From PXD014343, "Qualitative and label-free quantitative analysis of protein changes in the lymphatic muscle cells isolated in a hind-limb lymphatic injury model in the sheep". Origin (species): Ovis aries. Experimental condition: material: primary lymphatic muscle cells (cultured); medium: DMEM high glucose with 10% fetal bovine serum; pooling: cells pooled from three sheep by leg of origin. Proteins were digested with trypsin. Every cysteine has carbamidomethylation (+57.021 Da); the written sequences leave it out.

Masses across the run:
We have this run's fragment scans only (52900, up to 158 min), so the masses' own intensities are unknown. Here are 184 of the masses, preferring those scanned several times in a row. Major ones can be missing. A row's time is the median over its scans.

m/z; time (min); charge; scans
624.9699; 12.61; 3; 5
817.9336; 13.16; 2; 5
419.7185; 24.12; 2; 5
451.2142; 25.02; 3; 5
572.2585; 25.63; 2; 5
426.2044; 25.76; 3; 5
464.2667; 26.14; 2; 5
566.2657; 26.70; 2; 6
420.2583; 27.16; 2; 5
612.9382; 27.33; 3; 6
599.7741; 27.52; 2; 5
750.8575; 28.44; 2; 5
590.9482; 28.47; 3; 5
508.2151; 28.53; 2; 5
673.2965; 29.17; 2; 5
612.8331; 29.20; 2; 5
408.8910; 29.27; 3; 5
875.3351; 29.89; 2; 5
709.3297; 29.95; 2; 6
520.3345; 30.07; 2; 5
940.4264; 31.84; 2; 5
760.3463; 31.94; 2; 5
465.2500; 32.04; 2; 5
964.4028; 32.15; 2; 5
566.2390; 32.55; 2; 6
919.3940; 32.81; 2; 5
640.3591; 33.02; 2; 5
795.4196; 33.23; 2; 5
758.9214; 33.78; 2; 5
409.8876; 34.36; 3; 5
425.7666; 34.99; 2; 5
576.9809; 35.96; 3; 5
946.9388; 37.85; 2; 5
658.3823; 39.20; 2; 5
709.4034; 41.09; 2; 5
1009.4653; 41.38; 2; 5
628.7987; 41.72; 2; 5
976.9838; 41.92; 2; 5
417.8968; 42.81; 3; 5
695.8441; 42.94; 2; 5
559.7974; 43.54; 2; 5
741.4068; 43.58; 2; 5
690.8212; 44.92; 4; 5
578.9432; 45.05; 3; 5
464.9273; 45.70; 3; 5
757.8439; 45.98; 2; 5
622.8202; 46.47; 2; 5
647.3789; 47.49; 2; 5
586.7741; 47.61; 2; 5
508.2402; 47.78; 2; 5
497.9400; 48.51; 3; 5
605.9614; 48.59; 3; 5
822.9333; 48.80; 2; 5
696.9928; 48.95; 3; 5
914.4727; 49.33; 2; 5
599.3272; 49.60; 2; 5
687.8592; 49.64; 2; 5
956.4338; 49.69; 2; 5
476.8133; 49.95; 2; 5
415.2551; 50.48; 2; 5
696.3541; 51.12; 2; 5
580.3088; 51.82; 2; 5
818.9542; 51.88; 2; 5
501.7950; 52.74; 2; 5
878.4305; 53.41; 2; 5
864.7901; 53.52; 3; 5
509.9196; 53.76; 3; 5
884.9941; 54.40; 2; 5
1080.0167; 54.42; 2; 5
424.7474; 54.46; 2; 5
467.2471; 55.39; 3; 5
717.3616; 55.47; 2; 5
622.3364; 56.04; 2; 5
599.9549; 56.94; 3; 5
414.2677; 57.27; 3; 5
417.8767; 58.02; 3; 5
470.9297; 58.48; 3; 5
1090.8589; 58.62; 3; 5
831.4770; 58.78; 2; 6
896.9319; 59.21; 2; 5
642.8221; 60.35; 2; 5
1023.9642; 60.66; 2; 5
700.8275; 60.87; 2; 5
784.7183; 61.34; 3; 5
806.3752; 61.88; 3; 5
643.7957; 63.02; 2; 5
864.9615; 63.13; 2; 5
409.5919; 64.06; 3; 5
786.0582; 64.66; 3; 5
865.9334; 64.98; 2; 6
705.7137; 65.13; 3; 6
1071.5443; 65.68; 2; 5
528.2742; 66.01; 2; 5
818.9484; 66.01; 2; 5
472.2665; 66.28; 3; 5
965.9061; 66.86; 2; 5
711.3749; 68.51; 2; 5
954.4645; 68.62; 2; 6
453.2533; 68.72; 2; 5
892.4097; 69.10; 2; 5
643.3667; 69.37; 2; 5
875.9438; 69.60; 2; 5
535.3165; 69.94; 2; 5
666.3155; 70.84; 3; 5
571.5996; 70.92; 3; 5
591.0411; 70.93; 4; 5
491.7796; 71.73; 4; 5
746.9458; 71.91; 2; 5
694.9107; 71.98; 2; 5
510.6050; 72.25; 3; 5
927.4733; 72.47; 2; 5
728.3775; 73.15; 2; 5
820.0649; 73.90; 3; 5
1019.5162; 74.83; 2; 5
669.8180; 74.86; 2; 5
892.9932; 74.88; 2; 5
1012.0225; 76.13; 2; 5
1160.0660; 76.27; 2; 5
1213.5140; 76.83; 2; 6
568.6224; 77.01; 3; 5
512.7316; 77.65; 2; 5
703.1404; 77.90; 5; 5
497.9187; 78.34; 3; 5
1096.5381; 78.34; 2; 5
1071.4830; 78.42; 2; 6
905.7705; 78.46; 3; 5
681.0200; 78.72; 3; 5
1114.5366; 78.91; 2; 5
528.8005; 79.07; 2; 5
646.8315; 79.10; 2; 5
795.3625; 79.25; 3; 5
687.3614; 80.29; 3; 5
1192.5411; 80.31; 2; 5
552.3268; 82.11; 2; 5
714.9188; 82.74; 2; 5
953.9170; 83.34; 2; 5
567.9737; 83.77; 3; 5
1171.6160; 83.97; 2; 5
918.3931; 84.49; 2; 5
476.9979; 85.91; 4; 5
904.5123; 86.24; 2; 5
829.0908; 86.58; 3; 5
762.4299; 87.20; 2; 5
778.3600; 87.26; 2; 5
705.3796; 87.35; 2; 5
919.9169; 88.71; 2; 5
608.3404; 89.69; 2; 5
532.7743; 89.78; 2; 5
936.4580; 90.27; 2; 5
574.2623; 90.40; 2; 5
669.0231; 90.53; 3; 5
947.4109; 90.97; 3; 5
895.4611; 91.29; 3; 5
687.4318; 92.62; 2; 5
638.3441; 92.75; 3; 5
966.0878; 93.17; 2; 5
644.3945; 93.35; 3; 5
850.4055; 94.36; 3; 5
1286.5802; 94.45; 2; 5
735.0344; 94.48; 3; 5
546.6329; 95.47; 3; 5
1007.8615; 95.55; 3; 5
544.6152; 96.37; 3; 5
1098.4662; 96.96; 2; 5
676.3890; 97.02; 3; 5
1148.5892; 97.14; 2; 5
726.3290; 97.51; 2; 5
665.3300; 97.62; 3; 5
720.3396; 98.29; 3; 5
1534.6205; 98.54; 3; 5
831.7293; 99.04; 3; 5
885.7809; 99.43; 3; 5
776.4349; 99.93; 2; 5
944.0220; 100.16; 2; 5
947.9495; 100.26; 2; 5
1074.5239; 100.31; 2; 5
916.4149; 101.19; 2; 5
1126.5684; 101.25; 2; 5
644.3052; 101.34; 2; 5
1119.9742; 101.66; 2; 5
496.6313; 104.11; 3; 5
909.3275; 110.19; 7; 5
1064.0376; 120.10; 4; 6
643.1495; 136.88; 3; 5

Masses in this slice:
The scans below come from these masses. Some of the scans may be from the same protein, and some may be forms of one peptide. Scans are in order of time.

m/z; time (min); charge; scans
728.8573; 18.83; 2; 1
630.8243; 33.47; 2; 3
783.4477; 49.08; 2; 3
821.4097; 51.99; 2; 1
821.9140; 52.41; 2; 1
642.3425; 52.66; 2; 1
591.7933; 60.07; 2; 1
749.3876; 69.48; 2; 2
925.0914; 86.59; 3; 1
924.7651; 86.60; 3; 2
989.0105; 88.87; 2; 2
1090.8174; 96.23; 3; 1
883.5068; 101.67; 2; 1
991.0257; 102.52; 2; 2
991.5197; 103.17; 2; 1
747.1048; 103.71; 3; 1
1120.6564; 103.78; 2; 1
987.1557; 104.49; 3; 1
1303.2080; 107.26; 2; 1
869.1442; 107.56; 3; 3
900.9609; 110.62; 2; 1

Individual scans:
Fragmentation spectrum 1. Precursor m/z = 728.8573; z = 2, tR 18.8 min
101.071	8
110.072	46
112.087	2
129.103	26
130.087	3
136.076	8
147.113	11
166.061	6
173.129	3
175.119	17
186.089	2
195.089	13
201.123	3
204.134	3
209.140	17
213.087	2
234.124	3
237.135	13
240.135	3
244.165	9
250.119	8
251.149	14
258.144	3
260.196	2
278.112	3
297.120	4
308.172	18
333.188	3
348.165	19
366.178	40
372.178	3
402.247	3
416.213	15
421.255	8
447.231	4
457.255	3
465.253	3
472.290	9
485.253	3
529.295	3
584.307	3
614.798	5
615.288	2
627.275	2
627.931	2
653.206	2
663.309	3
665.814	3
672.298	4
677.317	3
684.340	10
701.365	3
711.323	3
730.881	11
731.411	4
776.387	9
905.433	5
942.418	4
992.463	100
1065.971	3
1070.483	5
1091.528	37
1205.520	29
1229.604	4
Putative peptide: EVHVSEVTENSAR
ID confidence: very strong
Competing matches: n/a
Labelled peaks:
101.071	8	?
110.072	46	Imm-H
112.087	2	Imm-R-NH3
129.103	26	?
130.087	3	?
136.076	8	?
147.113	11	?
166.061	6	?
173.129	3	?
175.119	17	y1
186.089	2	?
195.089	13	?
201.123	3	a2
204.134	3	?
209.140	17	VH-CO internal
213.087	2	?
234.124	3	?
237.135	13	VH internal
240.135	3	?
244.165	9	?
250.119	8	?
251.149	14	?
258.144	3	?
260.196	2	?
278.112	3	?
297.120	4	?
308.172	18	?
333.188	3	y3
348.165	19	b3-H2O
366.178	40	b3
372.178	3	?
402.247	3	?
416.213	15	?
421.255	8	?
447.231	4	y4
457.255	3	?
465.253	3	?
472.290	9	?
485.253	3	?
529.295	3	?
584.307	3	?
614.798	5	y11 2+
615.288	2	?
627.275	2	?
627.931	2	?
653.206	2	?
663.309	3	b6-H2O
665.814	3	?
672.298	4	?
677.317	3	y6
684.340	10	?
701.365	3	?
711.323	3	?
730.881	11	?
731.411	4	?
776.387	9	y7
905.433	5	y8
942.418	4	?
992.463	100	y9
1065.971	3	?
1070.483	5	?
1091.528	37	y10
1205.520	29	?
1229.604	4	?

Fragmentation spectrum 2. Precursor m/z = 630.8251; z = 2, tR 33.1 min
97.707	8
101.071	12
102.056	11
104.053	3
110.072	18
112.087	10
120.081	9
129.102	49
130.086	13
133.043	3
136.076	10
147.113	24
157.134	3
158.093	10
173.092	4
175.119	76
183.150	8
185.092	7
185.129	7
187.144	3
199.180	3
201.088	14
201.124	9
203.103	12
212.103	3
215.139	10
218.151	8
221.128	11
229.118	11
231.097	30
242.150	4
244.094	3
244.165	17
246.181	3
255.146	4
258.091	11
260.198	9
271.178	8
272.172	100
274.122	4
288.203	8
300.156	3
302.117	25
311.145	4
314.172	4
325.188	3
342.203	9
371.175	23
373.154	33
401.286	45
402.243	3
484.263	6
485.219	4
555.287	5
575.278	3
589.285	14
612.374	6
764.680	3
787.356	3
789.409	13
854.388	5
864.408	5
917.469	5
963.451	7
Putative peptide: TELQTITSDPR
ID confidence: very strong
Competing matches: n/a
Labelled peaks:
97.707	8	?
101.071	12	Imm-Q
102.056	11	Imm-E
104.053	3	?
110.072	18	?
112.087	10	Imm-R-NH3
120.081	9	?
129.102	49	?
130.086	13	?
133.043	3	?
136.076	10	?
147.113	24	?
157.134	3	?
158.093	10	y1-NH3
173.092	4	?
175.119	76	y1
183.150	8	?
185.092	7	?
185.129	7	?
187.144	3	?
199.180	3	?
201.088	14	?
201.124	9	?
203.103	12	a2
212.103	3	?
215.139	10	?
218.151	8	?
221.128	11	?
229.118	11	?
231.097	30	b2
242.150	4	?
244.094	3	?
244.165	17	?
246.181	3	?
255.146	4	y2-NH3
258.091	11	?
260.198	9	?
271.178	8	?
272.172	100	y2
274.122	4	?
288.203	8	?
300.156	3	?
302.117	25	?
311.145	4	?
314.172	4	?
325.188	3	?
342.203	9	?
371.175	23	?
373.154	33	?
401.286	45	?
402.243	3	?
484.263	6	?
485.219	4	?
555.287	5	?
575.278	3	y5
589.285	14	?
612.374	6	?
764.680	3	?
787.356	3	?
789.409	13	y7
854.388	5	?
864.408	5	?
917.469	5	y8
963.451	7	?

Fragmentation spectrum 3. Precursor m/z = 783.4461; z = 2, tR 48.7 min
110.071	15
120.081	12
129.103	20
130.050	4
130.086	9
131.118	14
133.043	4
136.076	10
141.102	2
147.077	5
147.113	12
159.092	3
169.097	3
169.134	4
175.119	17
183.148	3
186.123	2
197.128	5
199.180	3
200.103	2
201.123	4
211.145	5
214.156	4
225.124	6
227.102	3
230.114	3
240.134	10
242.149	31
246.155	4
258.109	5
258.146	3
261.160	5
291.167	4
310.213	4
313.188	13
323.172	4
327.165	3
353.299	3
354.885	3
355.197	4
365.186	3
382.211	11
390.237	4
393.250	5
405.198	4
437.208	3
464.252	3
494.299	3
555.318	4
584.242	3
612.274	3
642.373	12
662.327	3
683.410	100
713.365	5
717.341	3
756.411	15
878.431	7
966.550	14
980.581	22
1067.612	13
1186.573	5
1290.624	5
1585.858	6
Putative peptide: LQASVSPVTPPVVSGK
ID confidence: very strong
Competing matches: n/a
Labelled peaks:
110.071	15	?
120.081	12	?
129.103	20	y1-H2O
130.050	4	?
130.086	9	y1-NH3
131.118	14	?
133.043	4	?
136.076	10	?
141.102	2	?
147.077	5	?
147.113	12	y1
159.092	3	?
169.097	3	?
169.134	4	PV-CO internal
175.119	17	?
183.148	3	?
186.123	2	y2-H2O
197.128	5	PV internal
199.180	3	?
200.103	2	QA internal
201.123	4	VT internal
211.145	5	?
214.156	4	a2
225.124	6	b2-NH3
227.102	3	?
230.114	3	?
240.134	10	ASV-H2O internal
242.149	31	b2
246.155	4	?
258.109	5	?
258.146	3	ASV internal
261.160	5	?
291.167	4	y3
310.213	4	?
313.188	13	b3
323.172	4	?
327.165	3	?
353.299	3	?
354.885	3	?
355.197	4	?
365.186	3	?
382.211	11	b4-H2O
390.237	4	y4
393.250	5	PPVV internal
405.198	4	?
437.208	3	?
464.252	3	?
494.299	3	?
555.318	4	?
584.242	3	?
612.274	3	?
642.373	12	?
662.327	3	?
683.410	100	y7
713.365	5	?
717.341	3	?
756.411	15	?
878.431	7	?
966.550	14	?
980.581	22	y10
1067.612	13	y11
1186.573	5	?
1290.624	5	?
1585.858	6	?

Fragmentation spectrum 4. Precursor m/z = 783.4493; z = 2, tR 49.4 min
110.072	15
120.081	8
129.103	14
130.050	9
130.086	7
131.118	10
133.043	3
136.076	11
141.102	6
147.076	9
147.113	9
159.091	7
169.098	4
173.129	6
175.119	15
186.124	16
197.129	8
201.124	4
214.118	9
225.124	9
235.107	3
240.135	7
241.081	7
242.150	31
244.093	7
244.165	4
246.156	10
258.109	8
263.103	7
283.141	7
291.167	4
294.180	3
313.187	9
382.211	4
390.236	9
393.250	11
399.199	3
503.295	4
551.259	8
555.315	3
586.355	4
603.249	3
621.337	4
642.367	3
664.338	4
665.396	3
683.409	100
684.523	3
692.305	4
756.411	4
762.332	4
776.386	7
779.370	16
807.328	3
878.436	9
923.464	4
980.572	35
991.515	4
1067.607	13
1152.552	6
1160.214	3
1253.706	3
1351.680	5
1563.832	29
The same precursor as scan 3. The peaks in common include that scan's b2, b3, y1, y3, y4, y7, y10 and y11.
Putative peptide: LQASVSPVTPPVVSGK
ID confidence: very strong
Competing matches: n/a
Labelled peaks:
110.072	15	?
120.081	8	?
129.103	14	y1-H2O
130.050	9	?
130.086	7	y1-NH3
131.118	10	?
133.043	3	?
136.076	11	?
141.102	6	?
147.076	9	?
147.113	9	y1
159.091	7	?
169.098	4	?
173.129	6	?
175.119	15	?
186.124	16	y2-H2O
197.129	8	?
201.124	4	?
214.118	9	?
225.124	9	b2-NH3
235.107	3	?
240.135	7	?
241.081	7	?
242.150	31	b2
244.093	7	?
244.165	4	?
246.156	10	?
258.109	8	?
263.103	7	?
283.141	7	?
291.167	4	y3
294.180	3	PPV internal
313.187	9	b3
382.211	4	b4-H2O
390.236	9	y4
393.250	11	PPVV internal
399.199	3	?
503.295	4	?
551.259	8	?
555.315	3	?
586.355	4	y6
603.249	3	?
621.337	4	?
642.367	3	?
664.338	4	?
665.396	3	y7-H2O
683.409	100	y7
684.523	3	?
692.305	4	?
756.411	4	?
762.332	4	?
776.386	7	?
779.370	16	?
807.328	3	?
878.436	9	?
923.464	4	?
980.572	35	y10
991.515	4	?
1067.607	13	y11
1152.552	6	?
1160.214	3	?
1253.706	3	y13
1351.680	5	?
1563.832	29	?

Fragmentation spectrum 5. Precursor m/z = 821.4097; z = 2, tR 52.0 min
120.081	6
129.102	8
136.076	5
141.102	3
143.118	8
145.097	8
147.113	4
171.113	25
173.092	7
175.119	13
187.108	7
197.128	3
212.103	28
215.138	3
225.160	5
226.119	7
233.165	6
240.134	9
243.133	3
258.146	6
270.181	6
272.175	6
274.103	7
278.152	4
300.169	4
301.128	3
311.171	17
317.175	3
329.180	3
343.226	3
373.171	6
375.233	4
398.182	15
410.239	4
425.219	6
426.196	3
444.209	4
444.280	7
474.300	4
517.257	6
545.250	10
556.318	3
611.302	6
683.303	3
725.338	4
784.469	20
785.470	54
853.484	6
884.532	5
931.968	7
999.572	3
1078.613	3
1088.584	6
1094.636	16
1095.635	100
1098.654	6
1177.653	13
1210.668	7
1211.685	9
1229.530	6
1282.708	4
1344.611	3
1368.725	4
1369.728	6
Putative peptide: IWLN(deam)GQEEDVGQPR
ID confidence: very weak
Competing matches: IWLNGQEEDVGQPR picked at isotope +1 (very weak)
A deamidated peptide is hard to tell from a heavier isotope of the unmodified one.
Labelled peaks under the best match:
120.081	6	?
129.102	8	?
136.076	5	?
141.102	3	?
143.118	8	?
145.097	8	?
147.113	4	?
171.113	25	?
173.092	7	?
175.119	13	y1
187.108	7	?
197.128	3	?
212.103	28	?
215.138	3	?
225.160	5	?
226.119	7	?
233.165	6	?
240.134	9	?
243.133	3	?
258.146	6	?
270.181	6	?
272.175	6	y2
274.103	7	?
278.152	4	?
300.169	4	b2
301.128	3	?
311.171	17	?
317.175	3	?
329.180	3	?
343.226	3	?
373.171	6	?
375.233	4	?
398.182	15	?
410.239	4	?
425.219	6	?
426.196	3	?
444.209	4	?
444.280	7	?
474.300	4	?
517.257	6	?
545.250	10	?
556.318	3	y5
611.302	6	?
683.303	3	?
725.338	4	?
784.469	20	?
785.470	54	?
853.484	6	?
884.532	5	?
931.968	7	?
999.572	3	?
1078.613	3	?
1088.584	6	?
1094.636	16	?
1095.635	100	?
1098.654	6	?
1177.653	13	?
1210.668	7	?
1211.685	9	?
1229.530	6	y11
1282.708	4	?
1344.611	3	?
1368.725	4	?
1369.728	6	?

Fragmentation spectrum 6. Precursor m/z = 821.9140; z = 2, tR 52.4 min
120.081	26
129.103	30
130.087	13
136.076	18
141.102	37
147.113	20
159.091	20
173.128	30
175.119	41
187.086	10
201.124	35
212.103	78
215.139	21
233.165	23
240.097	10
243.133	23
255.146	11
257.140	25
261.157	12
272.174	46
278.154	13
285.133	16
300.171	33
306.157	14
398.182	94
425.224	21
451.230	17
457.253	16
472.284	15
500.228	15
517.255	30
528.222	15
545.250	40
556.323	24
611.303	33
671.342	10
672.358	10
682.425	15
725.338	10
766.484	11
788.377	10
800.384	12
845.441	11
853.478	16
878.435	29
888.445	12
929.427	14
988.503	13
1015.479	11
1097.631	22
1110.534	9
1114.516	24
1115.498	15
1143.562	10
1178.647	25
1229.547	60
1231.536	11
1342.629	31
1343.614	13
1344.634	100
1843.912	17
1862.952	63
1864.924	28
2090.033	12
Putative peptide: IWLN(deam)GQEEDVGQPR picked at isotope +1
ID confidence: strong
Competing matches: n/a
Labelled peaks:
120.081	26	?
129.103	30	?
130.087	13	?
136.076	18	?
141.102	37	?
147.113	20	?
159.091	20	Imm-W
173.128	30	?
175.119	41	y1
187.086	10	?
201.124	35	?
212.103	78	?
215.139	21	?
233.165	23	?
240.097	10	?
243.133	23	?
255.146	11	y2-NH3
257.140	25	?
261.157	12	?
272.174	46	y2
278.154	13	?
285.133	16	?
300.171	33	b2
306.157	14	?
398.182	94	?
425.224	21	?
451.230	17	?
457.253	16	y4
472.284	15	?
500.228	15	?
517.255	30	?
528.222	15	?
545.250	40	?
556.323	24	y5
611.303	33	?
671.342	10	y6
672.358	10	?
682.425	15	?
725.338	10	?
766.484	11	?
788.377	10	?
800.384	12	y7
845.441	11	?
853.478	16	?
878.435	29	?
888.445	12	?
929.427	14	y8
988.503	13	?
1015.479	11	?
1097.631	22	?
1110.534	9	?
1114.516	24	y10
1115.498	15	?
1143.562	10	?
1178.647	25	?
1229.547	60	y11
1231.536	11	?
1342.629	31	y12
1343.614	13	?
1344.634	100	?
1843.912	17	?
1862.952	63	?
1864.924	28	?
2090.033	12	?

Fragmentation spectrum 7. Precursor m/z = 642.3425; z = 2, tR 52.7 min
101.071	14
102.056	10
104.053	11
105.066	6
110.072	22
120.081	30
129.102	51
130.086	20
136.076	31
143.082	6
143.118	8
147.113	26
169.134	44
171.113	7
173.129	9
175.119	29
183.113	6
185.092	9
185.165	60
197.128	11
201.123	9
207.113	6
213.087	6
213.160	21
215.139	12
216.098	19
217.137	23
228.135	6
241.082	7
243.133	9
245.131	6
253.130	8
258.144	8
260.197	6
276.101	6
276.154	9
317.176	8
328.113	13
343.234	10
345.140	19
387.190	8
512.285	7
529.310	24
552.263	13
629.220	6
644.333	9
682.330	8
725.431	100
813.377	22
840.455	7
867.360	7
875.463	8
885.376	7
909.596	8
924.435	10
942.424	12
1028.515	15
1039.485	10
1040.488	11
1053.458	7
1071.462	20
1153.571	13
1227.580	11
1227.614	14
Putative peptide: AALGMDPVPGSIR
ID confidence: very strong
Competing matches: n/a
Labelled peaks:
101.071	14	?
102.056	10	?
104.053	11	Imm-M
105.066	6	?
110.072	22	?
120.081	30	?
129.102	51	?
130.086	20	?
136.076	31	?
143.082	6	b2
143.118	8	?
147.113	26	?
169.134	44	?
171.113	7	?
173.129	9	?
175.119	29	y1
183.113	6	?
185.092	9	?
185.165	60	?
197.128	11	?
201.123	9	?
207.113	6	?
213.087	6	?
213.160	21	?
215.139	12	?
216.098	19	?
217.137	23	?
228.135	6	?
241.082	7	?
243.133	9	?
245.131	6	?
253.130	8	?
258.144	8	GSI internal
260.197	6	?
276.101	6	?
276.154	9	?
317.176	8	?
328.113	13	?
343.234	10	?
345.140	19	?
387.190	8	?
512.285	7	y5-NH3
529.310	24	y5
552.263	13	?
629.220	6	?
644.333	9	?
682.330	8	?
725.431	100	y7
813.377	22	?
840.455	7	y8
867.360	7	?
875.463	8	?
885.376	7	?
909.596	8	?
924.435	10	?
942.424	12	?
1028.515	15	y10
1039.485	10	?
1040.488	11	?
1053.458	7	?
1071.462	20	?
1153.571	13	?
1227.580	11	?
1227.614	14	?

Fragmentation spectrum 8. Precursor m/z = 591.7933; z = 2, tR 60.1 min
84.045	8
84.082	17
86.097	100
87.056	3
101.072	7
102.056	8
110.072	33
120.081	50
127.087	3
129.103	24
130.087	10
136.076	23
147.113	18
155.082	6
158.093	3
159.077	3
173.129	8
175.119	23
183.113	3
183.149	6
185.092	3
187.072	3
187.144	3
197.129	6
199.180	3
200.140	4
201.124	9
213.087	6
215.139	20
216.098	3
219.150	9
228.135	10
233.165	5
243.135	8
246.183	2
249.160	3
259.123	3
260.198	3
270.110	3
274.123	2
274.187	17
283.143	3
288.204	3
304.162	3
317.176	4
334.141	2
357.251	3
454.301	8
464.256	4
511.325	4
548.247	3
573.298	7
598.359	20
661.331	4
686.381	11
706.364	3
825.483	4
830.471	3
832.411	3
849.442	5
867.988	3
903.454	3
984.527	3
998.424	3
Putative peptide: DAFYLSPDVR
ID confidence: very strong
Competing matches: n/a
Labelled peaks:
84.045	8	?
84.082	17	?
86.097	100	Imm-L/I
87.056	3	?
101.072	7	?
102.056	8	?
110.072	33	?
120.081	50	Imm-F
127.087	3	?
129.103	24	?
130.087	10	?
136.076	23	Imm-Y
147.113	18	?
155.082	6	?
158.093	3	y1-NH3
159.077	3	a2
173.129	8	LS-CO internal
175.119	23	y1
183.113	3	LS-H2O internal
183.149	6	?
185.092	3	SP internal
187.072	3	b2
187.144	3	?
197.129	6	?
199.180	3	?
200.140	4	?
201.124	9	LS internal
213.087	6	PD internal
215.139	20	?
216.098	3	?
219.150	9	?
228.135	10	?
233.165	5	?
243.135	8	?
246.183	2	?
249.160	3	?
259.123	3	?
260.198	3	?
270.110	3	?
274.123	2	?
274.187	17	y2
283.143	3	?
288.204	3	?
304.162	3	?
317.176	4	?
334.141	2	b3
357.251	3	?
454.301	8	?
464.256	4	?
511.325	4	?
548.247	3	?
573.298	7	y5
598.359	20	?
661.331	4	?
686.381	11	y6
706.364	3	?
825.483	4	?
830.471	3	?
832.411	3	y7-NH3
849.442	5	y7
867.988	3	?
903.454	3	?
984.527	3	?
998.424	3	?
Looks chimeric with: EILNISGPPLK (2+), giving y1 = 147.113 | b2 = 243.135 | y2 = 260.198 | y3 = 357.251 | y4 = 454.301 | y5 = 511.325 | y6 = 598.359 | y8 = 825.483

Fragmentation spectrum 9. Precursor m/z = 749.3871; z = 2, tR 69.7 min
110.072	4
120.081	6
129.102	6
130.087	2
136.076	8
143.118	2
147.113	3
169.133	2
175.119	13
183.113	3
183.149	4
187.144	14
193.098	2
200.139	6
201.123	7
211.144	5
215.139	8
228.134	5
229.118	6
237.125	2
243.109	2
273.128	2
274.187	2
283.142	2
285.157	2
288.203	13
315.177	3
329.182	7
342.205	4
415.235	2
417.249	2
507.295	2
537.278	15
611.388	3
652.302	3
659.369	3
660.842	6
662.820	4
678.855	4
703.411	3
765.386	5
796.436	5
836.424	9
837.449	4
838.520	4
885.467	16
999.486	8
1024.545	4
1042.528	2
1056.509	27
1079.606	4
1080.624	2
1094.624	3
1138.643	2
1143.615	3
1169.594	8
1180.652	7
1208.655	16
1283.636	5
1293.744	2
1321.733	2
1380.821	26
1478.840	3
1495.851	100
Putative peptide: TLNLGYALDYAQR
ID confidence: very strong
Competing matches: n/a
Labelled peaks:
110.072	4	?
120.081	6	?
129.102	6	?
130.087	2	?
136.076	8	Imm-Y
143.118	2	?
147.113	3	?
169.133	2	?
175.119	13	y1
183.113	3	?
183.149	4	?
187.144	14	a2
193.098	2	?
200.139	6	?
201.123	7	?
211.144	5	?
215.139	8	b2
228.134	5	?
229.118	6	?
237.125	2	?
243.109	2	?
273.128	2	?
274.187	2	?
283.142	2	?
285.157	2	NLG internal
288.203	13	?
315.177	3	?
329.182	7	b3
342.205	4	?
415.235	2	?
417.249	2	?
507.295	2	?
537.278	15	y4
611.388	3	?
652.302	3	y5
659.369	3	?
660.842	6	?
662.820	4	?
678.855	4	?
703.411	3	?
765.386	5	y6
796.436	5	?
836.424	9	y7
837.449	4	?
838.520	4	?
885.467	16	?
999.486	8	y8
1024.545	4	?
1042.528	2	?
1056.509	27	y9
1079.606	4	?
1080.624	2	?
1094.624	3	?
1138.643	2	?
1143.615	3	?
1169.594	8	y10
1180.652	7	?
1208.655	16	?
1283.636	5	y11
1293.744	2	?
1321.733	2	?
1380.821	26	?
1478.840	3	?
1495.851	100	?
Looks chimeric with: DILLRPELEELR (2+), giving b2 = 229.118 | y2 = 288.203 | b3 = 342.205 | b5 = 611.388 | y5 = 659.369 | y7 = 885.467 | b9 = 1079.606 | b10 = 1208.655 | b11 = 1321.733 | y11 = 1380.821

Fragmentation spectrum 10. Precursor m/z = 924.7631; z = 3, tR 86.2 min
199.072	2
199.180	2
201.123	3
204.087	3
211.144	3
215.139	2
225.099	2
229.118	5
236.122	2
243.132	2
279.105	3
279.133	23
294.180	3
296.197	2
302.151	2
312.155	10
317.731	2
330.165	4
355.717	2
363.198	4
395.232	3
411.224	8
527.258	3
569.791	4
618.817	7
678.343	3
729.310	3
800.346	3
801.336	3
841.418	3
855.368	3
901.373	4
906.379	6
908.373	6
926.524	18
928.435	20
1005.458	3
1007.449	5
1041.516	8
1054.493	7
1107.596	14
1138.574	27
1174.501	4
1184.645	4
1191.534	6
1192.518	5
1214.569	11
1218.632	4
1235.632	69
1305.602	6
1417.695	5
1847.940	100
Putative peptide: DSNQFHATCLDTFPPISYLSDTSR
ID confidence: strong
Competing matches: n/a
Labelled peaks:
199.072	2	?
199.180	2	?
201.123	3	?
204.087	3	?
211.144	3	?
215.139	2	?
225.099	2	?
229.118	5	?
236.122	2	?
243.132	2	?
279.105	3	?
279.133	23	?
294.180	3	?
296.197	2	?
302.151	2	?
312.155	10	LDT-H2O internal
317.731	2	?
330.165	4	LDT internal
355.717	2	?
363.198	4	y3
395.232	3	PPIS internal
411.224	8	?
527.258	3	?
569.791	4	y10 2+
618.817	7	?
678.343	3	y6
729.310	3	?
800.346	3	b7
801.336	3	?
841.418	3	y7
855.368	3	?
901.373	4	b8
906.379	6	?
908.373	6	?
926.524	18	?
928.435	20	y8
1005.458	3	?
1007.449	5	?
1041.516	8	y9
1054.493	7	?
1107.596	14	?
1138.574	27	y10
1174.501	4	b10
1184.645	4	?
1191.534	6	?
1192.518	5	?
1214.569	11	?
1218.632	4	?
1235.632	69	y11
1305.602	6	?
1417.695	5	?
1847.940	100	?

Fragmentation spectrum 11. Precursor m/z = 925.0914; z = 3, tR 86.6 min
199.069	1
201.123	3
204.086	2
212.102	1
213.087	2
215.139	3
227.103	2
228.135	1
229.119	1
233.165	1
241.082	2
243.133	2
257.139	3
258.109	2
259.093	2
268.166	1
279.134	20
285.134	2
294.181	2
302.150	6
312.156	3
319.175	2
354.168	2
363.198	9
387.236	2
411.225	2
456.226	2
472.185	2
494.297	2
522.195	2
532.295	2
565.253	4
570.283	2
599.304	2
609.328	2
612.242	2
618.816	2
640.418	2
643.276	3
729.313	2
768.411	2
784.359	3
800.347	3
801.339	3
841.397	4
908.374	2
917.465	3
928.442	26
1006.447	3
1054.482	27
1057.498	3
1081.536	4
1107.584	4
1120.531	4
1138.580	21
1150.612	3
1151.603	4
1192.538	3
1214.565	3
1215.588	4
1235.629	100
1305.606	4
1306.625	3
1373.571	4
Putative peptide: DSNQFHATCLDTFPPISYLSDTSR picked at isotope +1
ID confidence: strong
Competing matches: n/a
Labelled peaks:
199.069	1	?
201.123	3	IS internal
204.086	2	?
212.102	1	?
213.087	2	?
215.139	3	?
227.103	2	?
228.135	1	?
229.119	1	LD internal
233.165	1	?
241.082	2	?
243.133	2	?
257.139	3	FH-CO internal
258.109	2	?
259.093	2	?
268.166	1	?
279.134	20	?
285.134	2	FH internal
294.181	2	?
302.150	6	?
312.156	3	?
319.175	2	?
354.168	2	?
363.198	9	y3
387.236	2	?
411.225	2	?
456.226	2	?
472.185	2	?
494.297	2	?
522.195	2	b9-H2O 2+
532.295	2	?
565.253	4	y5
570.283	2	?
599.304	2	?
609.328	2	?
612.242	2	?
618.816	2	?
640.418	2	?
643.276	3	?
729.313	2	?
768.411	2	?
784.359	3	?
800.347	3	b7
801.339	3	?
841.397	4	y7
908.374	2	?
917.465	3	?
928.442	26	y8
1006.447	3	?
1054.482	27	?
1057.498	3	?
1081.536	4	?
1107.584	4	?
1120.531	4	?
1138.580	21	y10
1150.612	3	?
1151.603	4	?
1192.538	3	?
1214.565	3	?
1215.588	4	?
1235.629	100	y11
1305.606	4	?
1306.625	3	?
1373.571	4	?

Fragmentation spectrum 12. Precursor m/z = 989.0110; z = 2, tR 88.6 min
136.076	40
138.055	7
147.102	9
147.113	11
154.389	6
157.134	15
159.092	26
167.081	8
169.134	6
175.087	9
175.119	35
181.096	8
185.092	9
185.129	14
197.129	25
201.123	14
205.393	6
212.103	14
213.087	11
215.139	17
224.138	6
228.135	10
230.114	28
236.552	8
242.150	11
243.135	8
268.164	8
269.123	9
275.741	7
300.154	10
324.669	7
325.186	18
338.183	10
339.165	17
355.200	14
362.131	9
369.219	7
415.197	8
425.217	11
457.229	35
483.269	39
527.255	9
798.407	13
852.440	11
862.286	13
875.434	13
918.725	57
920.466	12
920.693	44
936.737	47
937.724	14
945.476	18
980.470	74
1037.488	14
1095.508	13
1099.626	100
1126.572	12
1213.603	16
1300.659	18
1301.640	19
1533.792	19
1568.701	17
Putative peptide: AIDYTIQNIFESVPNPR
ID confidence: strong
Competing matches: n/a
Labelled peaks:
136.076	40	Imm-Y
138.055	7	?
147.102	9	?
147.113	11	?
154.389	6	?
157.134	15	a2
159.092	26	?
167.081	8	?
169.134	6	?
175.087	9	?
175.119	35	y1
181.096	8	?
185.092	9	?
185.129	14	b2
197.129	25	?
201.123	14	?
205.393	6	?
212.103	14	?
213.087	11	?
215.139	17	?
224.138	6	?
228.135	10	?
230.114	28	?
236.552	8	?
242.150	11	?
243.135	8	?
268.164	8	?
269.123	9	?
275.741	7	?
300.154	10	b3
324.669	7	?
325.186	18	?
338.183	10	?
339.165	17	?
355.200	14	?
362.131	9	?
369.219	7	?
415.197	8	?
425.217	11	?
457.229	35	?
483.269	39	y4
527.255	9	?
798.407	13	y7
852.440	11	?
862.286	13	?
875.434	13	?
918.725	57	?
920.466	12	?
920.693	44	?
936.737	47	?
937.724	14	?
945.476	18	y8
980.470	74	?
1037.488	14	?
1095.508	13	?
1099.626	100	?
1126.572	12	?
1213.603	16	?
1300.659	18	y11
1301.640	19	?
1533.792	19	?
1568.701	17	?

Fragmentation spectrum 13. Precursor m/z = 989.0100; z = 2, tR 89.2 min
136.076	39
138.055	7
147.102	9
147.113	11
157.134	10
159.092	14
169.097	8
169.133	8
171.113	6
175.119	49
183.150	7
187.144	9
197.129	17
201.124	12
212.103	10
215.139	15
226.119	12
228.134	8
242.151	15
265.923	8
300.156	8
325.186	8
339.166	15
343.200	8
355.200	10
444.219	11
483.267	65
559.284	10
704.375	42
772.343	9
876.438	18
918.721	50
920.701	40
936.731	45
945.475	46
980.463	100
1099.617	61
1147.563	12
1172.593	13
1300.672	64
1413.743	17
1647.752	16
The same precursor as scan 12. The peaks in common include scan 12's b3, y1, y4, y8 and y11.
Putative peptide: AIDYTIQNIFESVPNPR
ID confidence: strong
Competing matches: n/a
Labelled peaks:
136.076	39	Imm-Y
138.055	7	?
147.102	9	?
147.113	11	?
157.134	10	a2
159.092	14	?
169.097	8	?
169.133	8	?
171.113	6	?
175.119	49	y1
183.150	7	?
187.144	9	?
197.129	17	?
201.124	12	?
212.103	10	?
215.139	15	?
226.119	12	?
228.134	8	?
242.151	15	?
265.923	8	?
300.156	8	b3
325.186	8	?
339.166	15	?
343.200	8	?
355.200	10	?
444.219	11	?
483.267	65	y4
559.284	10	?
704.375	42	?
772.343	9	?
876.438	18	?
918.721	50	?
920.701	40	?
936.731	45	?
945.475	46	y8
980.463	100	?
1099.617	61	?
1147.563	12	?
1172.593	13	y10
1300.672	64	y11
1413.743	17	y12
1647.752	16	?

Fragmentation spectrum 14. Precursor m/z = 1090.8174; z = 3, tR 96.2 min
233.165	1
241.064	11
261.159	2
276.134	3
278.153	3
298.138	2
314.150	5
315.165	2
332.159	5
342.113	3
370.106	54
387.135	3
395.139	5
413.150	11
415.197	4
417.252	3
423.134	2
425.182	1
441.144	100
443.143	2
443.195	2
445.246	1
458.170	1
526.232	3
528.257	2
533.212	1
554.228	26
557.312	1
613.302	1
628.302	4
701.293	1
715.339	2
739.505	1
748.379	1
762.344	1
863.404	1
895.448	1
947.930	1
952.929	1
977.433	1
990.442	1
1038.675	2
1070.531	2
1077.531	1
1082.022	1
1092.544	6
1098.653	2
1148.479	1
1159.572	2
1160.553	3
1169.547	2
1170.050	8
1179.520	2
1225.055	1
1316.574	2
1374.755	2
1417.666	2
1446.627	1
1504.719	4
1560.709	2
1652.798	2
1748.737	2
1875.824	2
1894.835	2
Putative peptide: none found

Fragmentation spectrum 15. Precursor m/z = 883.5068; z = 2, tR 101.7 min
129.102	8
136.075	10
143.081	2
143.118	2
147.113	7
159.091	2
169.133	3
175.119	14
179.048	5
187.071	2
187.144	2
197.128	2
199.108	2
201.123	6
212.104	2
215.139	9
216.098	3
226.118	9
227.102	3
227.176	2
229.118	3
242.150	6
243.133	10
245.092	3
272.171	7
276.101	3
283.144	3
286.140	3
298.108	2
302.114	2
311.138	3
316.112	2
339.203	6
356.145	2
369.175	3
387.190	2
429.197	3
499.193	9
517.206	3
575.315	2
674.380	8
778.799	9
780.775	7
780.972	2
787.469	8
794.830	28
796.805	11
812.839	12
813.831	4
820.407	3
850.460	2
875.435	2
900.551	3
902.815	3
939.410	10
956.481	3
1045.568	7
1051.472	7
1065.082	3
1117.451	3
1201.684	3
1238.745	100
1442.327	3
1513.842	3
Putative peptide: IEEGVPQLLIVLTADR
ID confidence: very strong
Competing matches: n/a
Labelled peaks:
129.102	8	?
136.075	10	?
143.081	2	?
143.118	2	?
147.113	7	?
159.091	2	?
169.133	3	?
175.119	14	y1
179.048	5	?
187.071	2	?
187.144	2	?
197.128	2	?
199.108	2	?
201.123	6	?
212.104	2	?
215.139	9	a2
216.098	3	?
226.118	9	?
227.102	3	?
227.176	2	?
229.118	3	?
242.150	6	?
243.133	10	b2
245.092	3	?
272.171	7	?
276.101	3	?
283.144	3	?
286.140	3	EGV internal
298.108	2	?
302.114	2	?
311.138	3	?
316.112	2	EEG internal
339.203	6	PQL internal
356.145	2	?
369.175	3	?
387.190	2	?
429.197	3	b4
499.193	9	?
517.206	3	?
575.315	2	y5
674.380	8	y6
778.799	9	?
780.775	7	?
780.972	2	?
787.469	8	y7
794.830	28	?
796.805	11	?
812.839	12	?
813.831	4	?
820.407	3	?
850.460	2	?
875.435	2	?
900.551	3	y8
902.815	3	?
939.410	10	?
956.481	3	?
1045.568	7	?
1051.472	7	?
1065.082	3	?
1117.451	3	?
1201.684	3	?
1238.745	100	y11
1442.327	3	?
1513.842	3	?

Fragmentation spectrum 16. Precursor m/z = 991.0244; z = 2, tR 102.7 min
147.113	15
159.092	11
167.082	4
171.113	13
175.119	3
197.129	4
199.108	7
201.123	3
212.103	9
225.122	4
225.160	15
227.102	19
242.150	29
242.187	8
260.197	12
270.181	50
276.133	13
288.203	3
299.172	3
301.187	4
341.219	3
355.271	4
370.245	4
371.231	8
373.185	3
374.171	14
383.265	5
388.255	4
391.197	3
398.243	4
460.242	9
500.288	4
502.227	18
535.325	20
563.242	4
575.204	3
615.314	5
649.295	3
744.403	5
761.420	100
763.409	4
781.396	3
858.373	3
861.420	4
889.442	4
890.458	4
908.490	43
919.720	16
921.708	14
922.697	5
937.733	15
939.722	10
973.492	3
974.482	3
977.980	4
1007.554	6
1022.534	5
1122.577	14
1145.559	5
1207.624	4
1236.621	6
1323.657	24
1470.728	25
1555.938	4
Putative peptide: IGVLQFSNDVFPEFQLK
ID confidence: very strong
Competing matches: n/a
Labelled peaks:
147.113	15	y1
159.092	11	?
167.082	4	?
171.113	13	b2
175.119	3	?
197.129	4	?
199.108	7	PE-CO internal
201.123	3	?
212.103	9	?
225.122	4	?
225.160	15	?
227.102	19	PE internal
242.150	29	LQ internal
242.187	8	a3
260.197	12	y2
270.181	50	b3
276.133	13	QF internal
288.203	3	?
299.172	3	?
301.187	4	?
341.219	3	VLQ internal
355.271	4	a4
370.245	4	y3-H2O
371.231	8	y3-NH3
373.185	3	?
374.171	14	FPE internal
383.265	5	b4
388.255	4	y3
391.197	3	?
398.243	4	GVLQ internal
460.242	9	?
500.288	4	?
502.227	18	PEFQ internal
535.325	20	y4
563.242	4	?
575.204	3	?
615.314	5	PEFQL internal
649.295	3	?
744.403	5	?
761.420	100	y6
763.409	4	?
781.396	3	?
858.373	3	?
861.420	4	?
889.442	4	?
890.458	4	?
908.490	43	y7
919.720	16	?
921.708	14	?
922.697	5	?
937.733	15	?
939.722	10	?
973.492	3	?
974.482	3	?
977.980	4	?
1007.554	6	y8
1022.534	5	?
1122.577	14	y9
1145.559	5	?
1207.624	4	?
1236.621	6	y10
1323.657	24	y11
1470.728	25	y12
1555.938	4	?

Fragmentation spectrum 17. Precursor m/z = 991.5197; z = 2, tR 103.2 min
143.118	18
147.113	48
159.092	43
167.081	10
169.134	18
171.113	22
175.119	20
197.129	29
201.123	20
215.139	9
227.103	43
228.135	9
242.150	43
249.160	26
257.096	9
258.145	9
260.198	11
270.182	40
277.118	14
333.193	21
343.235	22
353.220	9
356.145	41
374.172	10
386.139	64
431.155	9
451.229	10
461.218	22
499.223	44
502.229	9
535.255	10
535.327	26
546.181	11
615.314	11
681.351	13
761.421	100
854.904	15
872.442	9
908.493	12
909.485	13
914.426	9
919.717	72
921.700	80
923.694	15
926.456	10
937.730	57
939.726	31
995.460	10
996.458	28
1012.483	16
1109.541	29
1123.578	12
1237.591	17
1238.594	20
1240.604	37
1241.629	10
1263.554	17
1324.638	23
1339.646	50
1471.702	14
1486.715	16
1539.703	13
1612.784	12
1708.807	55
Compared with scan 16, this peptide measures about 0.99 Da heavier. The peaks in common include scan 16's b2, b3, y1, y2, y4, y6 and y7. Shifted by that mass: that scan's y10 to 1237.591, y11 to 1324.638, y12 to 1471.702.
Putative peptide: IGVLQFSN(deam)DVFPEFQLK
ID confidence: moderate
Competing matches: n/a
Labelled peaks:
143.118	18	a2
147.113	48	y1
159.092	43	?
167.081	10	?
169.134	18	?
171.113	22	b2
175.119	20	?
197.129	29	?
201.123	20	?
215.139	9	?
227.103	43	?
228.135	9	?
242.150	43	?
249.160	26	?
257.096	9	?
258.145	9	?
260.198	11	y2
270.182	40	b3
277.118	14	?
333.193	21	?
343.235	22	?
353.220	9	?
356.145	41	?
374.172	10	FPE internal
386.139	64	?
431.155	9	?
451.229	10	?
461.218	22	?
499.223	44	?
502.229	9	PEFQ internal
535.255	10	?
535.327	26	y4
546.181	11	?
615.314	11	PEFQL internal
681.351	13	?
761.421	100	y6
854.904	15	?
872.442	9	?
908.493	12	y7
909.485	13	?
914.426	9	?
919.717	72	?
921.700	80	?
923.694	15	?
926.456	10	y16-NH3 2+
937.730	57	?
939.726	31	?
995.460	10	?
996.458	28	?
1012.483	16	?
1109.541	29	?
1123.578	12	?
1237.591	17	y10
1238.594	20	y10 M+1
1240.604	37	?
1241.629	10	?
1263.554	17	?
1324.638	23	y11
1339.646	50	?
1471.702	14	y12
1486.715	16	?
1539.703	13	?
1612.784	12	?
1708.807	55	?

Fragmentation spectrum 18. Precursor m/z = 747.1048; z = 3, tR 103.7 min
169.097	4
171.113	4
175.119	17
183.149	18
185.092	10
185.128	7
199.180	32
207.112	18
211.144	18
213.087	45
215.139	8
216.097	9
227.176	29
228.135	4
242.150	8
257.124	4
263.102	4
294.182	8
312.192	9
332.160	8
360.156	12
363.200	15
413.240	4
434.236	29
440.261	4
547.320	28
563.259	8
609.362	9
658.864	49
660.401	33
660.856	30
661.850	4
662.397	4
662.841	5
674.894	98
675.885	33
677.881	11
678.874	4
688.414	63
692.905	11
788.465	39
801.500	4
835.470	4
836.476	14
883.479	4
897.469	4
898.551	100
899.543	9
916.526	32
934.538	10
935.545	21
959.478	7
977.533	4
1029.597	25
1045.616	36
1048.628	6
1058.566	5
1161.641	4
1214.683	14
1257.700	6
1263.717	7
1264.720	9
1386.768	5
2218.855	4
Putative peptide: LLTPITTLTAGQIQQLLASTR
ID confidence: very strong
Competing matches: n/a
Labelled peaks:
169.097	4	?
171.113	4	?
175.119	17	y1
183.149	18	?
185.092	10	?
185.128	7	?
199.180	32	a2
207.112	18	?
211.144	18	?
213.087	45	?
215.139	8	?
216.097	9	?
227.176	29	b2
228.135	4	?
242.150	8	?
257.124	4	AGQ internal
263.102	4	?
294.182	8	LTP-H2O internal
312.192	9	LTP internal
332.160	8	?
360.156	12	?
363.200	15	y3
413.240	4	TPIT internal
434.236	29	y4
440.261	4	?
547.320	28	y5
563.259	8	?
609.362	9	?
658.864	49	?
660.401	33	y6
660.856	30	?
661.850	4	?
662.397	4	?
662.841	5	?
674.894	98	?
675.885	33	?
677.881	11	?
678.874	4	?
688.414	63	?
692.905	11	?
788.465	39	y7
801.500	4	?
835.470	4	?
836.476	14	?
883.479	4	?
897.469	4	?
898.551	100	?
899.543	9	?
916.526	32	y8
934.538	10	?
935.545	21	?
959.478	7	?
977.533	4	?
1029.597	25	y9
1045.616	36	?
1048.628	6	?
1058.566	5	?
1161.641	4	?
1214.683	14	y11
1257.700	6	?
1263.717	7	?
1264.720	9	?
1386.768	5	y13
2218.855	4	?
Looks chimeric with: SFPDFPIPGVLFR (2+), giving b3 = 332.160 | y6 = 688.414 | y7 = 801.500 | y8 = 898.551 | y9 = 1045.616 | y11 = 1257.700

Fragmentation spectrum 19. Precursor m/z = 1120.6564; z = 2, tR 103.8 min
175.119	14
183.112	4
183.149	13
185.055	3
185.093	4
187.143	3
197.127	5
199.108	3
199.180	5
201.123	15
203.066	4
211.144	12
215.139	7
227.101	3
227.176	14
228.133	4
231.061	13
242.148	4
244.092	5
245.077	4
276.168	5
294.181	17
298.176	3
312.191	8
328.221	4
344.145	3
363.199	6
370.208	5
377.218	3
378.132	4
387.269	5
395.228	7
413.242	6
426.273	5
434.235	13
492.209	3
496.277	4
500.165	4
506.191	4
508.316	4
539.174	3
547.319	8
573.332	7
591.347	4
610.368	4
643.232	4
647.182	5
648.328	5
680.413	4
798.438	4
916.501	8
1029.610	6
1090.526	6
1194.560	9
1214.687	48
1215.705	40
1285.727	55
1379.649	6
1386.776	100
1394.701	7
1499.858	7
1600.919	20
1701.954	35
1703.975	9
Putative peptide: LLTPITTLTAGQIQQLLASTR picked at isotope +1
ID confidence: very strong
Competing matches: n/a
Labelled peaks:
175.119	14	y1
183.112	4	?
183.149	13	PI-CO internal
185.055	3	?
185.093	4	?
187.143	3	LT-CO internal
197.127	5	LT-H2O internal
199.108	3	TP internal
199.180	5	a2
201.123	15	?
203.066	4	?
211.144	12	PI internal
215.139	7	LT internal
227.101	3	?
227.176	14	b2
228.133	4	?
231.061	13	?
242.148	4	QI internal
244.092	5	?
245.077	4	?
276.168	5	y2
294.181	17	LTP-H2O internal
298.176	3	?
312.191	8	LTP internal
328.221	4	b3
344.145	3	?
363.199	6	y3
370.208	5	QIQ internal
377.218	3	?
378.132	4	?
387.269	5	?
395.228	7	?
413.242	6	TPIT internal
426.273	5	QLLA internal
434.235	13	y4
492.209	3	?
496.277	4	?
500.165	4	?
506.191	4	?
508.316	4	?
539.174	3	?
547.319	8	y5
573.332	7	?
591.347	4	?
610.368	4	?
643.232	4	?
647.182	5	?
648.328	5	?
680.413	4	?
798.438	4	?
916.501	8	?
1029.610	6	y9
1090.526	6	?
1194.560	9	?
1214.687	48	y11
1215.705	40	?
1285.727	55	y12
1379.649	6	?
1386.776	100	y13
1394.701	7	?
1499.858	7	y14
1600.919	20	y15
1701.954	35	y16
1703.975	9	?

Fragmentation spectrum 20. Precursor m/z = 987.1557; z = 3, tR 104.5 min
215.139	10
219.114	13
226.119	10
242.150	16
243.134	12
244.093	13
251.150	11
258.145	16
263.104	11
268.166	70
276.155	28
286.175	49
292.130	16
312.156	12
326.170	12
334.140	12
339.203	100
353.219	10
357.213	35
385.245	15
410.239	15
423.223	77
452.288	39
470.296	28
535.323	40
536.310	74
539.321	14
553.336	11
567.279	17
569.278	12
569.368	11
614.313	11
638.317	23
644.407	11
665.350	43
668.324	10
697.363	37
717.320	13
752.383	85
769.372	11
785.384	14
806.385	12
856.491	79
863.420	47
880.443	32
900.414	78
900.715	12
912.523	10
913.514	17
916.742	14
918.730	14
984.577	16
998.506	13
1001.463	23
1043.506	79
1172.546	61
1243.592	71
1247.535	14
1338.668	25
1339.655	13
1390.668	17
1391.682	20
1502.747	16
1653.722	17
Putative peptide: VSVVALTPSGPVEAFDFAEYQSELFEK
ID confidence: very strong
Competing matches: n/a
Labelled peaks:
215.139	10	LT internal
219.114	13	AF internal
226.119	10	?
242.150	16	?
243.134	12	EL internal
244.093	13	?
251.150	11	?
258.145	16	y2-H2O
263.104	11	FD internal
268.166	70	b3-H2O
276.155	28	y2
286.175	49	b3
292.130	16	YQ internal
312.156	12	?
326.170	12	PVE internal
334.140	12	AFD internal
339.203	100	?
353.219	10	?
357.213	35	SVVA internal
385.245	15	b4
410.239	15	?
423.223	77	y3
452.288	39	?
470.296	28	?
535.323	40	?
536.310	74	y4
539.321	14	?
553.336	11	?
567.279	17	PSGPVE internal
569.278	12	?
569.368	11	b6
614.313	11	?
638.317	23	?
644.407	11	?
665.350	43	y5
668.324	10	?
697.363	37	?
717.320	13	?
752.383	85	y6
769.372	11	?
785.384	14	?
806.385	12	?
856.491	79	?
863.420	47	y7-NH3
880.443	32	y7
900.414	78	?
900.715	12	?
912.523	10	?
913.514	17	?
916.742	14	?
918.730	14	?
984.577	16	?
998.506	13	?
1001.463	23	?
1043.506	79	y8
1172.546	61	y9
1243.592	71	y10
1247.535	14	?
1338.668	25	?
1339.655	13	?
1390.668	17	y11
1391.682	20	y11 M+1
1502.747	16	?
1653.722	17	?

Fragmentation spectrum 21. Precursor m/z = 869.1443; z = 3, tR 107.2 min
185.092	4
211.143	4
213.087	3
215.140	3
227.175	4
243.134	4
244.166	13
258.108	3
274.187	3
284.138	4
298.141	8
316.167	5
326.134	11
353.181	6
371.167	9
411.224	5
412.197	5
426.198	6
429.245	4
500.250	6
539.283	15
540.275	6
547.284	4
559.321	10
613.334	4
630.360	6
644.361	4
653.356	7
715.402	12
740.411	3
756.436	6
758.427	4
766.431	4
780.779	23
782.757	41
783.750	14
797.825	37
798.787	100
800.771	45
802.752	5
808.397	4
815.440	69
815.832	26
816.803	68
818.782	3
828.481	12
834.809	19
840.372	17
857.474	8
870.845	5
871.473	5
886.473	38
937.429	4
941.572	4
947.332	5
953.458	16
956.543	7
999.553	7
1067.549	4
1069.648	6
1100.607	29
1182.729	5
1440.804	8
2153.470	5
Putative peptide: NADPAELELIVPSPAFILAAESLPK
ID confidence: strong
Competing matches: n/a
Labelled peaks:
185.092	4	?
211.143	4	?
213.087	3	?
215.140	3	?
227.175	4	?
243.134	4	?
244.166	13	y2
258.108	3	?
274.187	3	?
284.138	4	?
298.141	8	?
316.167	5	?
326.134	11	?
353.181	6	?
371.167	9	?
411.224	5	?
412.197	5	?
426.198	6	?
429.245	4	?
500.250	6	?
539.283	15	?
540.275	6	?
547.284	4	?
559.321	10	?
613.334	4	?
630.360	6	?
644.361	4	y6
653.356	7	?
715.402	12	y7
740.411	3	?
756.436	6	?
758.427	4	?
766.431	4	?
780.779	23	?
782.757	41	?
783.750	14	?
797.825	37	?
798.787	100	?
800.771	45	?
802.752	5	?
808.397	4	?
815.440	69	?
815.832	26	?
816.803	68	?
818.782	3	?
828.481	12	y8
834.809	19	?
840.372	17	b8
857.474	8	?
870.845	5	?
871.473	5	?
886.473	38	?
937.429	4	?
941.572	4	y9
947.332	5	?
953.458	16	b9
956.543	7	?
999.553	7	?
1067.549	4	?
1069.648	6	?
1100.607	29	?
1182.729	5	?
1440.804	8	y14
2153.470	5	?

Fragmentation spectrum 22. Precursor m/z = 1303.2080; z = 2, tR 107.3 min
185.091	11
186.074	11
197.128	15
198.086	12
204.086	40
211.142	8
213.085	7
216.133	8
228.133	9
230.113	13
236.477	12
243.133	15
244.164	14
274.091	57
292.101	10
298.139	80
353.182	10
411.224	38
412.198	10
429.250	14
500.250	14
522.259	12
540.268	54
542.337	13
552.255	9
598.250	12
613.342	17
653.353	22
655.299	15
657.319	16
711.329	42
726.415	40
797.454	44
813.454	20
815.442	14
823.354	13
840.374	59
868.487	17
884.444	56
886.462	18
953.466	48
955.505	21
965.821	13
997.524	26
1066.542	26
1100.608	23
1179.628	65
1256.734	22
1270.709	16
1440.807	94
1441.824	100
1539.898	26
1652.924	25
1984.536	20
Same neutral mass as scan 21, at another charge and at about the same time. Shared peaks include scan 21's b8, b9, y2 and y14.
Putative peptide: NADPAELELIVPSPAFILAAESLPK
ID confidence: strong
Competing matches: n/a
Labelled peaks:
185.091	11	?
186.074	11	?
197.128	15	?
198.086	12	?
204.086	40	?
211.142	8	?
213.085	7	?
216.133	8	?
228.133	9	?
230.113	13	?
236.477	12	?
243.133	15	?
244.164	14	y2
274.091	57	?
292.101	10	?
298.139	80	PAE internal
353.182	10	PSPA internal
411.224	38	PAEL internal
412.198	10	?
429.250	14	PAFI internal
500.250	14	PSPAF internal
522.259	12	?
540.268	54	PAELE internal
542.337	13	PAFIL internal
552.255	9	?
598.250	12	b6
613.342	17	?
653.353	22	PAELEL internal
655.299	15	?
657.319	16	?
711.329	42	b7
726.415	40	?
797.454	44	?
813.454	20	?
815.442	14	?
823.354	13	b8-NH3
840.374	59	b8
868.487	17	?
884.444	56	?
886.462	18	?
953.466	48	b9
955.505	21	?
965.821	13	?
997.524	26	?
1066.542	26	b10
1100.608	23	?
1179.628	65	?
1256.734	22	y12
1270.709	16	?
1440.807	94	y14
1441.824	100	?
1539.898	26	y15
1652.924	25	?
1984.536	20	?

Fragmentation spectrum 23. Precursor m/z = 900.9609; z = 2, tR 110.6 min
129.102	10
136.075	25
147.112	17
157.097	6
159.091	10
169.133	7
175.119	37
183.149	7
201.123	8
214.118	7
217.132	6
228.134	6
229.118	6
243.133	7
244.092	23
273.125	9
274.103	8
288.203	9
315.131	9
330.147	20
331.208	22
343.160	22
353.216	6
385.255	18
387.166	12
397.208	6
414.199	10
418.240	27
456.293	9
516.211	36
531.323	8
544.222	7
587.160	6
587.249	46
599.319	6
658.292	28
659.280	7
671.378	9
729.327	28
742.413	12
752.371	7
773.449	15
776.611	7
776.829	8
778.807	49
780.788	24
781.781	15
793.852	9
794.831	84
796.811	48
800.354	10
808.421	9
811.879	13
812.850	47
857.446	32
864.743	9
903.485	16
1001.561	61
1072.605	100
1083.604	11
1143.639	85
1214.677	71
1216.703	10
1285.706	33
Putative peptide: (ac)-MVGGEAAAAVEELISGVR
ID confidence: very strong
Competing matches: n/a
Labelled peaks:
129.102	10	VG-CO internal
136.075	25	?
147.112	17	?
157.097	6	VG internal
159.091	10	?
169.133	7	?
175.119	37	y1
183.149	7	?
201.123	8	IS internal
214.118	7	VGG internal
217.132	6	?
228.134	6	?
229.118	6	VE internal
243.133	7	EL internal
244.092	23	GGE internal
273.125	9	b2
274.103	8	?
288.203	9	?
315.131	9	GGEA internal
330.147	20	b3
331.208	22	y3
343.160	22	VGGE internal
353.216	6	?
385.255	18	?
387.166	12	b4
397.208	6	?
414.199	10	?
418.240	27	y4
456.293	9	?
516.211	36	b5
531.323	8	y5
544.222	7	?
587.160	6	?
587.249	46	b6
599.319	6	y12-NH3 2+
658.292	28	b7
659.280	7	?
671.378	9	?
729.327	28	b8
742.413	12	?
752.371	7	?
773.449	15	y7
776.611	7	?
776.829	8	?
778.807	49	?
780.788	24	?
781.781	15	?
793.852	9	?
794.831	84	?
796.811	48	?
800.354	10	b9
808.421	9	?
811.879	13	?
812.850	47	?
857.446	32	?
864.743	9	?
903.485	16	?
1001.561	61	y9
1072.605	100	y10
1083.604	11	?
1143.639	85	y11
1214.677	71	y12
1216.703	10	?
1285.706	33	y13

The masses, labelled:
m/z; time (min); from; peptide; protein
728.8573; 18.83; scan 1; EVHVSEVTENSAR; COL6A3
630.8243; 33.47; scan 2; TELQTITSDPR; COL6A3
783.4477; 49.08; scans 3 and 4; LQASVSPVTPPVVSGK; COL6A3
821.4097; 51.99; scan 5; IWLN(deam)GQEEDVGQPR (only a guess); Diphosphomevalonate decarboxylase (A0A836A169), if the peptide is right
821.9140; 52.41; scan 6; IWLN(deam)GQEEDVGQPR picked at isotope +1; Diphosphomevalonate decarboxylase (A0A836A169)
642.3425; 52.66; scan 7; AALGMDPVPGSIR; Diphosphomevalonate decarboxylase (A0A836A169)
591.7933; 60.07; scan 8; DAFYLSPDVR; COL6A3
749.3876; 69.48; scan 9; TLNLGYALDYAQR; COL6A3
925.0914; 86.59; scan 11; DSNQFHATCLDTFPPISYLSDTSR picked at isotope +1; Diphosphomevalonate decarboxylase (A0A836A169)
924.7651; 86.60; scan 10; DSNQFHATCLDTFPPISYLSDTSR; Diphosphomevalonate decarboxylase (A0A836A169)
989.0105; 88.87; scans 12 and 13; AIDYTIQNIFESVPNPR; COL6A3
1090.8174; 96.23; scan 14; unknown; -
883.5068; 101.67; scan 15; IEEGVPQLLIVLTADR; COL6A3
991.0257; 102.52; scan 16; IGVLQFSNDVFPEFQLK; COL6A3
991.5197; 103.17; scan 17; IGVLQFSN(deam)DVFPEFQLK (uncertain); COL6A3, if the peptide is right
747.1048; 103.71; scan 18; LLTPITTLTAGQIQQLLASTR; COL6A3
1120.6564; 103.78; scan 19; LLTPITTLTAGQIQQLLASTR picked at isotope +1; COL6A3
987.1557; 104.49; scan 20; VSVVALTPSGPVEAFDFAEYQSELFEK; COL6A3
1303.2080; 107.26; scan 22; NADPAELELIVPSPAFILAAESLPK; COL6A3
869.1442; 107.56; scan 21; NADPAELELIVPSPAFILAAESLPK; COL6A3
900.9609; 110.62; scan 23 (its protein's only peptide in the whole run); (ac)-MVGGEAAAAVEELISGVR; Protein kinase domain-containing protein (A0A836A6K3) (rests on one peptide)

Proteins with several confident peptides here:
- Scans 1, 2, 3, 4, 8, 9, 12, 13, 15, 16, 18, 19, 20, 21 and 22: 11 peptides of Collagen type VI alpha 3 chain (COL6A3, A0AC11AU72). These scans cover residues 941-953, 1005-1029, 1156-1171, 1244-1259, 1432-1452, 1503-1519, 1609-1619, 1915-1941, 2746-2762, 2852-2861 and 3091-3103 of its 3275 residues. Scan 17 may belong here too.
- Scans 6, 7, 10 and 11: 3 peptides of Diphosphomevalonate decarboxylase (JEQ12_004892, A0A836A169). These scans cover residues 65-78, 259-282 and 356-368 of its 400 residues. Scan 5 may belong here too.